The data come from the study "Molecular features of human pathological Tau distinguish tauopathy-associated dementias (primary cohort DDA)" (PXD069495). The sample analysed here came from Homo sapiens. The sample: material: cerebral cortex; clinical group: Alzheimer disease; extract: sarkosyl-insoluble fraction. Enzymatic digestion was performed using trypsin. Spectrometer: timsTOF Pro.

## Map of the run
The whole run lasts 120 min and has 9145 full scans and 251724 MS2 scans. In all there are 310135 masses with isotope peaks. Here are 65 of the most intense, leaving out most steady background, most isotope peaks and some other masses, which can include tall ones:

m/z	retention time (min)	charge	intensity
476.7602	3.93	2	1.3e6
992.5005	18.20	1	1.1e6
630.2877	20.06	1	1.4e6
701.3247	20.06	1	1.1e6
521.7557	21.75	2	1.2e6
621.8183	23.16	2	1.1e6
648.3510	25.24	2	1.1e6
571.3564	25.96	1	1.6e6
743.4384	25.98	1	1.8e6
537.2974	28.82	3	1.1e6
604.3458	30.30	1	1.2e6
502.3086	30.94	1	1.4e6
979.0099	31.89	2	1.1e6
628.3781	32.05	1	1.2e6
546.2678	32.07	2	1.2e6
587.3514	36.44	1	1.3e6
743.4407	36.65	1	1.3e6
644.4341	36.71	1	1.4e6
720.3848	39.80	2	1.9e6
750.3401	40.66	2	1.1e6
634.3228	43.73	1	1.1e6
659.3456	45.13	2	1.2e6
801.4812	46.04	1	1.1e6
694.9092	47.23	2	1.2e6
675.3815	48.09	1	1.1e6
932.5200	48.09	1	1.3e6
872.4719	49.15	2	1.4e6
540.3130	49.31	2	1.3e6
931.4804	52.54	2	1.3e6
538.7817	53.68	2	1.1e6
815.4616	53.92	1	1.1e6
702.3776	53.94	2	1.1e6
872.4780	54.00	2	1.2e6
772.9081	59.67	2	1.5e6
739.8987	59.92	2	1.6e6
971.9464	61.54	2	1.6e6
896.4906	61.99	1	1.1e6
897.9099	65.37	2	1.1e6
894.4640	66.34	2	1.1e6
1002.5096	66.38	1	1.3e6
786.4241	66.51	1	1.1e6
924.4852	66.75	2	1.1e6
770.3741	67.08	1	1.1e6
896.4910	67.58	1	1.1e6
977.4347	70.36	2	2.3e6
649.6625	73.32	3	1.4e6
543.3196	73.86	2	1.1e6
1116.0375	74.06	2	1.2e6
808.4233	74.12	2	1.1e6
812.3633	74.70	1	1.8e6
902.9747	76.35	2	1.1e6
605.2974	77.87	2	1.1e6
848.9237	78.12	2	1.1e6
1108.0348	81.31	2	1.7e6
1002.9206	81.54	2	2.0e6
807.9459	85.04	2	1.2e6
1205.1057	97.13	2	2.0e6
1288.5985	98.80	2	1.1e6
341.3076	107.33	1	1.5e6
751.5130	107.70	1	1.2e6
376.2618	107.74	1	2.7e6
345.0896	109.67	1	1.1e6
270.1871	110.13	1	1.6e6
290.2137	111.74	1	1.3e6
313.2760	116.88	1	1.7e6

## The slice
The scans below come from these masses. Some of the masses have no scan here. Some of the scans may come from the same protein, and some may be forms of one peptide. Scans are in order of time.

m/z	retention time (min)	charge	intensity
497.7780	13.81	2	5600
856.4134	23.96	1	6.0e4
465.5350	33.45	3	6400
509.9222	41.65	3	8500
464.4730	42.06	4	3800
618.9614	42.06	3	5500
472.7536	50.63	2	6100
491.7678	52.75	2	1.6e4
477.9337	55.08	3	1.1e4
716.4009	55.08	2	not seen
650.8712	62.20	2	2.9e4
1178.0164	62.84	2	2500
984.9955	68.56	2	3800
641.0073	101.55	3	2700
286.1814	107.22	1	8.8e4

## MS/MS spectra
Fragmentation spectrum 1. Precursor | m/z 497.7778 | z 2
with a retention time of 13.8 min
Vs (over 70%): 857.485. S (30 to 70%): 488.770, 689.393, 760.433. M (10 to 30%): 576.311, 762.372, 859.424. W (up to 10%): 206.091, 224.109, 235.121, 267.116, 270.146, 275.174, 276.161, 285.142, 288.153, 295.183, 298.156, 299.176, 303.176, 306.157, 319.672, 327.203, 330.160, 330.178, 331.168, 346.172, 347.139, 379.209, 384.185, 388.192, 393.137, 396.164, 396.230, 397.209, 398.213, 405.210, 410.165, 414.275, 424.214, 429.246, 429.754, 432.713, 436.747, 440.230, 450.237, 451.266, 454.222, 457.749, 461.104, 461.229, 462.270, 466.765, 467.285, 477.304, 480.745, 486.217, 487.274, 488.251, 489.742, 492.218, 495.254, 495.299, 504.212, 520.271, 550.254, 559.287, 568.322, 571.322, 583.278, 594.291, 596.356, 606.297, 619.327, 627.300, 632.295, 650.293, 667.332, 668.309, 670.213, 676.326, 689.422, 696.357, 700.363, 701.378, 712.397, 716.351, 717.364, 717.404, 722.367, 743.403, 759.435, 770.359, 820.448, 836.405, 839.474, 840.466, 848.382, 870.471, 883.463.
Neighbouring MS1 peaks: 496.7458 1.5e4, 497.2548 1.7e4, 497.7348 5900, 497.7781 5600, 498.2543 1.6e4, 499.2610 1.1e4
Peak identities: 462.270 [y4+]; 576.311 [y5+ +N]; 689.393 [y6+ +L]; 760.433 [y7+ +A]; 857.485 [y8+ +P]; 429.246 [y8++]; 235.121 [b2+ +HP]; 306.157 [b3+ +A]; 346.172 [y3-NH3+]; 559.287 [y5-NH3+]; 743.403 [y7-NH3+]; 839.474 [y8-H2O+]; 840.466 [y8-NH3+]; 701.378 [b7-H2O+]; 488.770 [prec-H2O++]; 327.203 [int. LNV]
Proposed peptide: HPALNVSTR
P(correct): 0.99
Lower-ranked matches: nothing close

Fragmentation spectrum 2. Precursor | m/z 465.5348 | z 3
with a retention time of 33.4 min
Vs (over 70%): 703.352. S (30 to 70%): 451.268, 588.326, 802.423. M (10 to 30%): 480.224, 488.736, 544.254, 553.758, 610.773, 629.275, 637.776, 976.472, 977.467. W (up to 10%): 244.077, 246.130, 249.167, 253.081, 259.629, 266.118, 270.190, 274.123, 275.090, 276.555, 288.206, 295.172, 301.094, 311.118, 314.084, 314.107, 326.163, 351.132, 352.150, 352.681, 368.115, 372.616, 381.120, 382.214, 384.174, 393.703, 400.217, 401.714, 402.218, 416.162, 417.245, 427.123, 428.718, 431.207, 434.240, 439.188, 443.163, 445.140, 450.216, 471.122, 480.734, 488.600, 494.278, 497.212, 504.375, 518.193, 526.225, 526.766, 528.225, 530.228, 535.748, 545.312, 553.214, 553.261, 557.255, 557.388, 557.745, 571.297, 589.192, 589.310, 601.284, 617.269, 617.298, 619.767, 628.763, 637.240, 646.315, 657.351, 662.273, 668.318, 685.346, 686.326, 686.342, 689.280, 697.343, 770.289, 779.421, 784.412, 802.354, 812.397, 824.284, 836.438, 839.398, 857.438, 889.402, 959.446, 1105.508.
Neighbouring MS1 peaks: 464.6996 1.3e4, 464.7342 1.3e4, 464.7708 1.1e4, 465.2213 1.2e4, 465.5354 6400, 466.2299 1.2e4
Peak identities: 288.206 [y2+ +LR]; 451.268 [y3+ +Y]; 588.326 [y4+ +H]; 703.352 [y5+ +D]; 802.423 [y6+ +V]; 401.714 [y6++]; 976.472 [y7+ +C[+71.0371]]; 488.736 [y7++]; 326.163 [y7+++]; 1105.508 [y8+ +E]; 553.261 [y8++]; 610.773 [y9++ +D]; 434.240 [y3-NH3+]; 571.297 [y4-NH3+]; 685.346 [y5-H2O+]; 686.326 [y5-NH3+]; 784.412 [y6-H2O+]; 959.446 [y7-NH3+]; 480.224 [y7-NH3++]; 544.254 [y8-H2O++]; 274.123 [int. C[+71.0371]V]; 518.193 [int. DEC[+71.0371]V]; 402.218 [y6++ iso1]; 553.758 [y8++ iso1]; 977.467 [y7+ iso1]
Proposed peptide: C[+71.0371]DEC[+71.0371]VDHYLR
P(correct): 0.99
Lower-ranked matches: nothing close

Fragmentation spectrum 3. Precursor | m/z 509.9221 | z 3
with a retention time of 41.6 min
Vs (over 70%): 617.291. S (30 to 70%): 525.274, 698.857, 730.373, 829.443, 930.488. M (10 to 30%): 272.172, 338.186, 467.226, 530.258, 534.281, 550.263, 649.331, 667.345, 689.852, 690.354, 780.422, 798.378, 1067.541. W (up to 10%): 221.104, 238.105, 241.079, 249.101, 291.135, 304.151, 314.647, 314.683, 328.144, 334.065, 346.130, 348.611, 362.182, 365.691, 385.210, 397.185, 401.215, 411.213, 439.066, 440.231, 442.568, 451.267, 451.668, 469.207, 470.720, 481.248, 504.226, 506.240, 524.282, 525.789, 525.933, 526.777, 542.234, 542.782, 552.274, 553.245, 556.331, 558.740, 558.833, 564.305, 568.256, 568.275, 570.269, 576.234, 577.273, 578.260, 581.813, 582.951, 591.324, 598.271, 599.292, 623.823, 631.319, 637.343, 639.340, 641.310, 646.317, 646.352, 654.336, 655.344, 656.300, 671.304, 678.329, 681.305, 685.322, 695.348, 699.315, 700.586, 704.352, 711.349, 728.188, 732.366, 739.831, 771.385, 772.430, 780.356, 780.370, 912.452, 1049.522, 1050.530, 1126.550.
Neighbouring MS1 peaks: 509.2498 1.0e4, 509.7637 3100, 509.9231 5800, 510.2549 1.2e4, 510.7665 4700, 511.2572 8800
Peak identities: 272.172 [y2+ +PR]; 401.215 [y3+ +E]; 530.258 [y4+ +E]; 617.291 [y5+ +S]; 730.373 [y6+ +L]; 365.691 [y6++]; 829.443 [y7+ +V]; 930.488 [y8+ +T]; 1067.541 [y9+ +H]; 534.281 [y9++]; 655.344 [y11++ +EI]; 698.857 [y12++ +S]; 598.271 [b5+]; 699.315 [b6+ +T]; 798.378 [b7+ +V]; 1050.530 [y9-NH3+]; 525.274 [y9-H2O++]; 581.813 [y10-H2O++]; 689.852 [y12-H2O++]; 681.305 [b6-H2O+]; 780.370 [b7-H2O+]; 570.269 [a5+]; 338.186 [int. HTV]; 451.267 [int. IHTV]; 467.226 [int. SEIH]
Proposed peptide: MSEIHTVLSEEPR
P(correct): 0.99
Lower-ranked matches: nothing close

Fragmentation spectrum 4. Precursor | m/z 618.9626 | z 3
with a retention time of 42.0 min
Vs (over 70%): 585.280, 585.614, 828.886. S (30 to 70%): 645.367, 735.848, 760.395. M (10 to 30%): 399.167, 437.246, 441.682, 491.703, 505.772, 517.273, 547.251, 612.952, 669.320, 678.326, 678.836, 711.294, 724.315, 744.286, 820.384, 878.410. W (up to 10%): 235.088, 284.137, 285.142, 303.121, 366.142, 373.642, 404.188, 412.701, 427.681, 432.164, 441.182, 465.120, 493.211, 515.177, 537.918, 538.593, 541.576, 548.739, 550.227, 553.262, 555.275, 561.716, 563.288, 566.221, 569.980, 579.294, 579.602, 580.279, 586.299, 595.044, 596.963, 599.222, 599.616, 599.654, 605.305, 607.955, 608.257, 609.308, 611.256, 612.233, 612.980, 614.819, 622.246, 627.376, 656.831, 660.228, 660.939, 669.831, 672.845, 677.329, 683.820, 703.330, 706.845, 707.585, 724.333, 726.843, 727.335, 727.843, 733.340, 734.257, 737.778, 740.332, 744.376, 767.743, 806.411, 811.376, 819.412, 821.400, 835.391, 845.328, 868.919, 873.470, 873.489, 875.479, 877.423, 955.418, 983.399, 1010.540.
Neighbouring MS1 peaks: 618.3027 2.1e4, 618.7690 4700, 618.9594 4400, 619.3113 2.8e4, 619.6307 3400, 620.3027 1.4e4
Peak identities: 404.188 [y3+ +NDR]; 517.273 [y4+ +I]; 645.367 [y5+ +K]; 760.395 [y6+ +D]; 873.470 [y7+ +I]; 437.246 [y7++]; 1010.540 [y8+ +H]; 505.772 [y8++]; 563.288 [y9++ +D]; 678.326 [y11++ +ET]; 735.848 [y12++ +D]; 828.886 [y13++ +W]; 877.423 [y14++ +P]; 585.280 [y14+++]; 845.328 [b7+]; 491.703 [b8++ +H]; 605.305 [y10-NH3++]; 669.320 [y11-H2O++]; 726.843 [y12-H2O++]; 727.335 [y12-NH3++]; 820.384 [y13-NH3++]; 611.256 [b5-H2O+]; 612.952 [prec-H2O+++]; 284.137 [int. PW]; 399.167 [int. PWD]; 744.286 [int. PWDETD]; 585.614 [y14+++ iso1]; 727.843 [y12-NH3++ iso1]
Proposed peptide: TPWDETDHIDKINDR
P(correct): 0.99
Lower-ranked matches: nothing close

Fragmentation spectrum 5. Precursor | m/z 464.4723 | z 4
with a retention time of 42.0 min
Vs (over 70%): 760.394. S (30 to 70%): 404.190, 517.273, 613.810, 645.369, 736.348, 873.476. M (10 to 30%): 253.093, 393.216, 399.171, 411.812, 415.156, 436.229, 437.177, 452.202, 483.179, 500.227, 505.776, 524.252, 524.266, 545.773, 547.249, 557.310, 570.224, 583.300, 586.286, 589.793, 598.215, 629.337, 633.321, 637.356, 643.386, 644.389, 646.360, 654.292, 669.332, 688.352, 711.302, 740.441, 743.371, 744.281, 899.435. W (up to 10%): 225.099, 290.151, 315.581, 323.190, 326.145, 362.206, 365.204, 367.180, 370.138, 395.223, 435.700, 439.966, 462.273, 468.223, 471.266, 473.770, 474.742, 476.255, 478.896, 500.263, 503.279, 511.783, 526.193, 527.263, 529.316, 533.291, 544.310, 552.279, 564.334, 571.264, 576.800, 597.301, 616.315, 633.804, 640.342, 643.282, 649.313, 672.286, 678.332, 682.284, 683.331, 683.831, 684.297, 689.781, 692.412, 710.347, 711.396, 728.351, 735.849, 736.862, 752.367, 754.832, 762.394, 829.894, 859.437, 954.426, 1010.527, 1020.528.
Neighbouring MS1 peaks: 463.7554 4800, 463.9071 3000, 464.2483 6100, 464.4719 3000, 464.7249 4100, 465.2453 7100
The same neutral mass as scan 4, in a different charge state and at about the same time. Recurring here: that scan's y4+, y5+, y6+, y7+, y8+, y8++, y11++ and y12++.
Peak identities: 290.151 [y2+ +DR]; 404.190 [y3+ +N]; 517.273 [y4+ +I]; 645.369 [y5+ +K]; 323.190 [y5++]; 760.394 [y6+ +D]; 873.476 [y7+ +I]; 1010.527 [y8+ +H]; 505.776 [y8++]; 613.810 [y10++ +TD]; 678.332 [y11++ +E]; 735.849 [y12++ +D]; 743.371 [y6-NH3+]; 669.332 [y11-H2O++]; 367.180 [b3-H2O+]; 744.281 [int. PWDETD]
Proposed peptide: TPWDETDHIDKINDR
P(correct): 0.99
Lower-ranked matches: nothing close

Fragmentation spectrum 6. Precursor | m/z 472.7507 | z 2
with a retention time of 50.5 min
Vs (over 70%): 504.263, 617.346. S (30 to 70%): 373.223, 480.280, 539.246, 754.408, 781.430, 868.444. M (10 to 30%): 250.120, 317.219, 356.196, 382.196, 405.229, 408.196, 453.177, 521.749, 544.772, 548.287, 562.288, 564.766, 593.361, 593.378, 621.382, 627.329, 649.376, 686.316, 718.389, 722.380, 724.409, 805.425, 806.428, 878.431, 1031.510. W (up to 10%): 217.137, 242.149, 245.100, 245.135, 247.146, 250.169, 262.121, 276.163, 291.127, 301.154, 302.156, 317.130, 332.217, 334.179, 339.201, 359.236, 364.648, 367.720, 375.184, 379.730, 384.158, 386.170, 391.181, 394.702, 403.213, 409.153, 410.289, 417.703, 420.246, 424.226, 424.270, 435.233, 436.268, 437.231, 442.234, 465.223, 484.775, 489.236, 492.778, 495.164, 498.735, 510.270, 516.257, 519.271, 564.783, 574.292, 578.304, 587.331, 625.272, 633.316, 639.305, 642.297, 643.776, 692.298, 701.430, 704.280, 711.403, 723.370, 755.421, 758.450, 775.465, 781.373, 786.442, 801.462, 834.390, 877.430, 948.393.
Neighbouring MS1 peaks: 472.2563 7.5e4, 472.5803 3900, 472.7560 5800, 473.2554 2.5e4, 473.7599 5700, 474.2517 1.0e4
Peak identities: 317.219 [y3+ +LGK]; 480.280 [y4+ +Y]; 593.361 [y5+ +I]; 724.409 [y6+ +M]; 781.430 [y7+ +G]; 465.223 [b4+]
Proposed peptide: YGMIYLGK
P(correct): 0.85
Lower-ranked matches: another sequence or form (prob. 0.15)

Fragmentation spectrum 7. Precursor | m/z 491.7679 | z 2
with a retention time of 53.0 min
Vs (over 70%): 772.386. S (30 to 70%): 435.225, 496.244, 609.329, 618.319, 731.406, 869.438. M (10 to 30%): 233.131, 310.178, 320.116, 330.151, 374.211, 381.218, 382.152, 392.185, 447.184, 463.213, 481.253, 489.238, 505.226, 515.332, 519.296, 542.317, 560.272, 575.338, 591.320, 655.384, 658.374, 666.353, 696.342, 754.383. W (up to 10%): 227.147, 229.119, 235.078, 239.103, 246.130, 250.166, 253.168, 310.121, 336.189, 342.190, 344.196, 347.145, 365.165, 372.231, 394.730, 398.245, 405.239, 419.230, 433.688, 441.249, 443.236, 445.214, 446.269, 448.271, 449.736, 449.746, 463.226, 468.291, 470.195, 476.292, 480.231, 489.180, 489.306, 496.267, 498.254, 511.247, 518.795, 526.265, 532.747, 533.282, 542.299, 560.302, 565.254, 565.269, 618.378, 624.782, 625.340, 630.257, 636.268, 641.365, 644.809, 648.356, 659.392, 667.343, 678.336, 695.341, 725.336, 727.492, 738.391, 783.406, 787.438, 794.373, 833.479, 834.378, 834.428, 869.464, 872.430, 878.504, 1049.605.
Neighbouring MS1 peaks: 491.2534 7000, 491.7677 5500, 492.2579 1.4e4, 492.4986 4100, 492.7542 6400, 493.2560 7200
Peak identities: 310.178 [y2+ +YK]; 381.218 [y3+ +A]; 496.244 [y4+ +D]; 609.329 [y5+ +L]; 772.386 [y6+ +Y]; 869.438 [y7+ +P]; 435.225 [y7++]; 374.211 [b3+ +IPY]; 591.320 [y5-H2O+]; 754.383 [y6-H2O+]; 392.185 [int. YLD]; 489.238 [int. PYLD]; 560.272 [int. PYLDA]
Proposed peptide: IPYLDAYK
P(correct): 0.99
Lower-ranked matches: nothing close

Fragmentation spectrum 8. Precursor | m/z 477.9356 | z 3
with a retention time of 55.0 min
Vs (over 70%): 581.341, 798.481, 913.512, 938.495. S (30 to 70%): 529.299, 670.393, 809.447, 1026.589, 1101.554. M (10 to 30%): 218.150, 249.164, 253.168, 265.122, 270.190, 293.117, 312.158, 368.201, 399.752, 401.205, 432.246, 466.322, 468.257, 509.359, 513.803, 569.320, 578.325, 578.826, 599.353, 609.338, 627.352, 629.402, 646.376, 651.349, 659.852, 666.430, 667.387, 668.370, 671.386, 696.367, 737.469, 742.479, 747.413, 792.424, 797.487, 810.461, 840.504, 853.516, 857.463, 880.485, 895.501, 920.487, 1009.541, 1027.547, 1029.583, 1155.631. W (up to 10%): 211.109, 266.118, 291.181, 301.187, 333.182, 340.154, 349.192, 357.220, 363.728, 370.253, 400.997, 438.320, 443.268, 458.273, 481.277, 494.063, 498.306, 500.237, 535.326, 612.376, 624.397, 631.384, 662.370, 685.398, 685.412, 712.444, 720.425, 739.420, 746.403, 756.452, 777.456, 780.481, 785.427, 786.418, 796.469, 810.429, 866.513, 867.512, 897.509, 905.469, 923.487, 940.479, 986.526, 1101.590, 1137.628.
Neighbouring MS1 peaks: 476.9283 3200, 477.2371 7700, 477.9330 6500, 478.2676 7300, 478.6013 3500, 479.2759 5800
Peak identities: 218.150 [y2+ +AK]; 333.182 [y3+ +D]; 432.246 [y4+ +V]; 529.299 [y5+ +P]; 685.398 [y6+ +R]; 798.481 [y7+ +L]; 399.752 [y7++]; 913.512 [y8+ +D]; 1026.589 [y9+ +L]; 513.803 [y9++]; 1155.631 [y10+ +E]; 578.325 [y10++]; 659.852 [y11++ +Y]; 667.387 [y6-H2O+]; 668.370 [y6-NH3+]; 780.481 [y7-H2O+]; 895.501 [y8-H2O+]; 1137.628 [y10-H2O+]; 569.320 [y10-H2O++]; 651.349 [y11-NH3++]; 249.164 [a2+]; 312.158 [int. PVD]; 468.257 [int. RPVD]; 498.306 [int. LDLR]; 578.826 [y10++ iso1]
Proposed peptide: IYELDLRPVDAK
P(correct): 0.99
Lower-ranked matches: nothing close

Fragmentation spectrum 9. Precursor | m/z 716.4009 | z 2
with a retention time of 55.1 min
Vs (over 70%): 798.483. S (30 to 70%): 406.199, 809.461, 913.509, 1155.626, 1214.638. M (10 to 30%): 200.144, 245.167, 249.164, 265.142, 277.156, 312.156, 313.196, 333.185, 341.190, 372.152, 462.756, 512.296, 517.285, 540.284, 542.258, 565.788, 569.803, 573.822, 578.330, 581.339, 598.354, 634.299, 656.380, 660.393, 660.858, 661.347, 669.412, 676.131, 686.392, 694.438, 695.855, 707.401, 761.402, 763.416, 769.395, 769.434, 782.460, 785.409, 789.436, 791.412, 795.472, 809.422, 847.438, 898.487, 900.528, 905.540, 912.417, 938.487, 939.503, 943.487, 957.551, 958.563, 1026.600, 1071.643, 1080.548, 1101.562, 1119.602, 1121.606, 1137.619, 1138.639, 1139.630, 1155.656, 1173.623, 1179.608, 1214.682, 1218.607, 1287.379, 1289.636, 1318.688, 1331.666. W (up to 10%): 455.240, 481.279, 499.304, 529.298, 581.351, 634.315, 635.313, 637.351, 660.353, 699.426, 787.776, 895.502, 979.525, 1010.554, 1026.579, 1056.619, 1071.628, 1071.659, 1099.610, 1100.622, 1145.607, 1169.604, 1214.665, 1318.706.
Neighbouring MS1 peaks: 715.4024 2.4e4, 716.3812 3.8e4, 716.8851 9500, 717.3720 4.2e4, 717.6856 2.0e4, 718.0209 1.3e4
The same neutral mass as scan 8, at another charge and at about the same time. The peaks in common include that scan's y5+, y7+, y8+, y9+, y10+ and y10++.
Peak identities: 529.298 [y5+]; 798.483 [y7+ +LR]; 913.509 [y8+ +D]; 1026.600 [y9+ +L]; 1155.626 [y10+ +E]; 578.330 [y10++]; 1318.706 [y11+ +Y]; 277.156 [b2+ +IY]; 406.199 [b3+ +E]; 634.315 [b5+ +LD]; 1099.610 [b9+]; 1214.638 [b10+ +D]; 895.502 [y8-H2O+]; 1137.619 [y10-H2O+]; 569.803 [y10-NH3++]; 249.164 [a2+]; 1071.628 [a9+]; 707.401 [prec-H2O++]; 312.156 [int. PVD]; 1100.622 [b9+ iso1]
Proposed peptide: IYELDLRPVDAK
P(correct): 0.99
Lower-ranked matches: nothing close

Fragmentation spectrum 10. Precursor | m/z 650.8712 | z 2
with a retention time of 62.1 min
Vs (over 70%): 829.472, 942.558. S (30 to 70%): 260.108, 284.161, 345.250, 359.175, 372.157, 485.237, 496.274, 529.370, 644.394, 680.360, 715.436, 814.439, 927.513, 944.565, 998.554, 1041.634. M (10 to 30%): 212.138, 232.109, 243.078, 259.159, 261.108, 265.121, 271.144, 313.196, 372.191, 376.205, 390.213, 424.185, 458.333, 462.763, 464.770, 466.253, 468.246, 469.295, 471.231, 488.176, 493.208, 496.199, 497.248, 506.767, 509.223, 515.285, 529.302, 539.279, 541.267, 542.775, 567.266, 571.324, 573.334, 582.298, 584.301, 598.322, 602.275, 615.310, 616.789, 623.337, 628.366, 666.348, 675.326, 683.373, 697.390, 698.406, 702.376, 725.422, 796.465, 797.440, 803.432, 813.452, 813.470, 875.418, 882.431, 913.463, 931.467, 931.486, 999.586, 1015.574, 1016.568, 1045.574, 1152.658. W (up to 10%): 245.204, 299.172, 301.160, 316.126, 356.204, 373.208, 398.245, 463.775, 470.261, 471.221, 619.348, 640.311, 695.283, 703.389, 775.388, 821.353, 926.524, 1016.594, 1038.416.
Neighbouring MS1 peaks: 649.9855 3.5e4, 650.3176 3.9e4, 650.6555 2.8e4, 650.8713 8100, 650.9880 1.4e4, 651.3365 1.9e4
Peak identities: 345.250 [y3+ +VVK]; 458.333 [y4+ +I]; 529.370 [y5+ +A]; 644.394 [y6+ +D]; 715.436 [y7+ +A]; 829.472 [y8+ +N]; 942.558 [y9+ +L]; 1041.634 [y10+ +V]; 260.108 [b2+ +MQ]; 359.175 [b3+ +V]; 698.406 [y7-NH3+]; 1152.658 [y11-NH3+]; 243.078 [b2-NH3+]; 640.311 [b6-NH3+]; 232.109 [a2+]; 299.172 [int. LNA]
Proposed peptide: MQVLNADAIVVK
P(correct): 0.99
Lower-ranked matches: nothing close

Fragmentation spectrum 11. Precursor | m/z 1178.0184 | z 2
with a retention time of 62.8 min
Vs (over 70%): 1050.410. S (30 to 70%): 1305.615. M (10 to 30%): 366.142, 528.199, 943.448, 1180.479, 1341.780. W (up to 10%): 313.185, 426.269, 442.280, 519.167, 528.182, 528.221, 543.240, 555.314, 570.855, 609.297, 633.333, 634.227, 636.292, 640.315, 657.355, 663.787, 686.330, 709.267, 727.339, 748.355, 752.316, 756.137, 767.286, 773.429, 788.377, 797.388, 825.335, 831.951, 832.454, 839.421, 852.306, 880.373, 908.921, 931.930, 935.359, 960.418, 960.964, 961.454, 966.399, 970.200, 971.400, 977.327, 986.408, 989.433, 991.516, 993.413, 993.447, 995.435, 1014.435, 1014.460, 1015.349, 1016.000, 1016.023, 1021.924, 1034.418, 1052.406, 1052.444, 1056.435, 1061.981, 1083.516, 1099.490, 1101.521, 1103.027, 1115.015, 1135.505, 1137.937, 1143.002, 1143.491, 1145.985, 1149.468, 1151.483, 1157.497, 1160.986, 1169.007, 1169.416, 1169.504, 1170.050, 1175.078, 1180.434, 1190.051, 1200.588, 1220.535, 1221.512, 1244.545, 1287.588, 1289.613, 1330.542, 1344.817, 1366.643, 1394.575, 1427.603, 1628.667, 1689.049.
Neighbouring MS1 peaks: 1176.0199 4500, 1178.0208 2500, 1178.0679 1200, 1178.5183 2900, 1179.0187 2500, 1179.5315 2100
Peak identities: 767.286 [y6+]; 1050.410 [y9+ +PEG]; 1149.468 [y10+ +V]; 1220.535 [y11+ +A]; 1394.575 [y12+ +C[+71.0371]]; 1628.667 [y14+ +SF]; 1021.924 [y18++]; 313.185 [b3+ +ALQ]; 426.269 [b4+ +L]; 555.314 [b5+ +E]; 961.454 [b9+]; 1135.505 [b10+ +C[+71.0371]]; 1305.615 [b12+ +AV]; 935.359 [y8-H2O+]; 986.408 [y9-CH4SO+]; 943.448 [b9-H2O+]; 1287.588 [b12-H2O+]; 1169.007 [prec-H2O++]; 1169.504 [prec-NH3++]
Proposed peptide: ALQLEDGSFC[+71.0371]AVPEGSENDM[+15.9949]R
P(correct): 0.90
Lower-ranked matches: nothing close

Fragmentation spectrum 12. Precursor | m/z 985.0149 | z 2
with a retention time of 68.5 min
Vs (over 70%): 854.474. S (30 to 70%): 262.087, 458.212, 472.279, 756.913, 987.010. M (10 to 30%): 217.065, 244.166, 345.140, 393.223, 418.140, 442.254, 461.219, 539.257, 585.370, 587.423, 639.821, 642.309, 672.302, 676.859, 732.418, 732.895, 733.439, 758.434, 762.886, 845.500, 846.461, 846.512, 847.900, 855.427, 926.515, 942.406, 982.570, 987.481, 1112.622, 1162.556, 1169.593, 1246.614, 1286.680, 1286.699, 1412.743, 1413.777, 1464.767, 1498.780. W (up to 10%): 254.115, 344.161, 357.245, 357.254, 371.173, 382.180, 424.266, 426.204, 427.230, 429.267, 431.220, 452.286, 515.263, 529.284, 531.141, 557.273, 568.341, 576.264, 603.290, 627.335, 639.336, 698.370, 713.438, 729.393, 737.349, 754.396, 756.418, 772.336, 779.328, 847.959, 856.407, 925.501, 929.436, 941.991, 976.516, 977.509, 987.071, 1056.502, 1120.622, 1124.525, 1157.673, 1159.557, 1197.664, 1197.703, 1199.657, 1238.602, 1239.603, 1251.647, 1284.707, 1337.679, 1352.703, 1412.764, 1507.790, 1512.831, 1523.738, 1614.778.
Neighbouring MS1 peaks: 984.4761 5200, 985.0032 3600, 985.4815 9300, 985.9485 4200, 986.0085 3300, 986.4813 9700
Peak identities: 244.166 [y2+ +PK]; 357.245 [y3+ +L]; 472.279 [y4+ +D]; 585.370 [y5+ +L]; 732.418 [y6+ +F]; 845.500 [y7+ +L]; 982.570 [y8+ +H]; 1197.664 [y10+ +SQ]; 1284.707 [y11+ +S]; 1412.743 [y12+ +Q]; 756.418 [y13++ +V]; 854.474 [y15++ +PV]; 262.087 [b2+ +SC[+71.0371]]; 458.212 [b4+ +PV]; 557.273 [b5+ +V]; 1124.525 [b10+]; 568.341 [y5-NH3+]; 698.370 [y12-NH3++]; 539.257 [b5-H2O+]; 529.284 [a5+]; 976.516 [prec-NH3++]; 371.173 [int. C[+71.0371]PV]
Proposed peptide: SC[+71.0371]PVVQSSQHLFLDLPK
P(correct): 0.99
Lower-ranked matches: nothing close

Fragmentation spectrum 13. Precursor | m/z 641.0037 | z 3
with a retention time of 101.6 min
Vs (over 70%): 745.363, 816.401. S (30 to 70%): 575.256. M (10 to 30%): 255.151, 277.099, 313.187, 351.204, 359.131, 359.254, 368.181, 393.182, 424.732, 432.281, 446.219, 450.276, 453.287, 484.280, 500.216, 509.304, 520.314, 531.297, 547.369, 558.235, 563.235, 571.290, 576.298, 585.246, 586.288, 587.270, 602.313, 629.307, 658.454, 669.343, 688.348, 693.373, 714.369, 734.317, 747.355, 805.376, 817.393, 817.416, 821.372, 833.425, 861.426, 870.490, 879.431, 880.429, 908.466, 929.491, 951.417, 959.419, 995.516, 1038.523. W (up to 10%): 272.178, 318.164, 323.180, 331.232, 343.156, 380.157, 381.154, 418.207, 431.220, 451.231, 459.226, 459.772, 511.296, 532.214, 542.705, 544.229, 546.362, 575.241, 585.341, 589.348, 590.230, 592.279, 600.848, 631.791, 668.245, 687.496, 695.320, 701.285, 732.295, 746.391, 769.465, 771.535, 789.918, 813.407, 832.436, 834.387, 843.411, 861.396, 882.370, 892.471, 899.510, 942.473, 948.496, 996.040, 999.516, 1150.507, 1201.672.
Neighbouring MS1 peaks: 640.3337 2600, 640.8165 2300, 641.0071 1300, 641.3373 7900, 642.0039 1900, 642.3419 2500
Peak identities: 446.219 [y3+ +C[+71.0371]PR]; 575.256 [y4+ +E]; 688.348 [y5+ +I]; 745.363 [y6+ +G]; 816.401 [y7+ +A]; 929.491 [y8+ +L]; 879.431 [b7+]; 558.235 [y4-NH3+]; 500.216 [b4-H2O+]; 861.426 [b7-H2O+]
Proposed peptide: ETC[+71.0371]LITFLLAGIEC[+71.0371]PR
P(correct): 0.90
Lower-ranked matches: nothing close

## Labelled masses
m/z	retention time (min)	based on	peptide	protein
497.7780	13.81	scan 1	HPALNVSTR	PGGT1B
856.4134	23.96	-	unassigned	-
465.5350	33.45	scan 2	C[+71.0371]DEC[+71.0371]VDHYLR	ARHGAP5
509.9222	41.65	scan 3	MSEIHTVLSEEPR	ARHGAP5
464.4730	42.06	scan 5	TPWDETDHIDKINDR	ARHGAP5
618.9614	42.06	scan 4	TPWDETDHIDKINDR	ARHGAP5
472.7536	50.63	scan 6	YGMIYLGK	SND1
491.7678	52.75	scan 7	IPYLDAYK	ARHGAP5
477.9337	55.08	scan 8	IYELDLRPVDAK	ARHGAP5
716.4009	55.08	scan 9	IYELDLRPVDAK	ARHGAP5
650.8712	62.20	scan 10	MQVLNADAIVVK	SND1
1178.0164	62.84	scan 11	ALQLEDGSFC[+71.0371]AVPEGSENDM[+15.9949]R	PGGT1B
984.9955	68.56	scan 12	SC[+71.0371]PVVQSSQHLFLDLPK	MARS1
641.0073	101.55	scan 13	ETC[+71.0371]LITFLLAGIEC[+71.0371]PR	SND1
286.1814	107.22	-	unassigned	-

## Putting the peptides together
- Scans 1 and 11: 2 peptides of Geranylgeranyl transferase type-1 subunit beta (PGGT1B, P53609). These scans cover residues 153-173 and 341-349 of its 377 residues.
- Scans 2, 3, 4, 5, 7, 8 and 9: 5 peptides of Rho GTPase-activating protein 5 (ARHGAP5, Q13017). These scans cover residues 201-210, 256-263, 384-398, 515-527 and 629-640 of its 1502 residues.
- Scans 6, 10 and 13: 3 peptides of Staphylococcal nuclease domain-containing protein 1 (SND1, Q7KZF4). These scans cover residues 109-116, 348-359 and 547-562 of its 910 residues.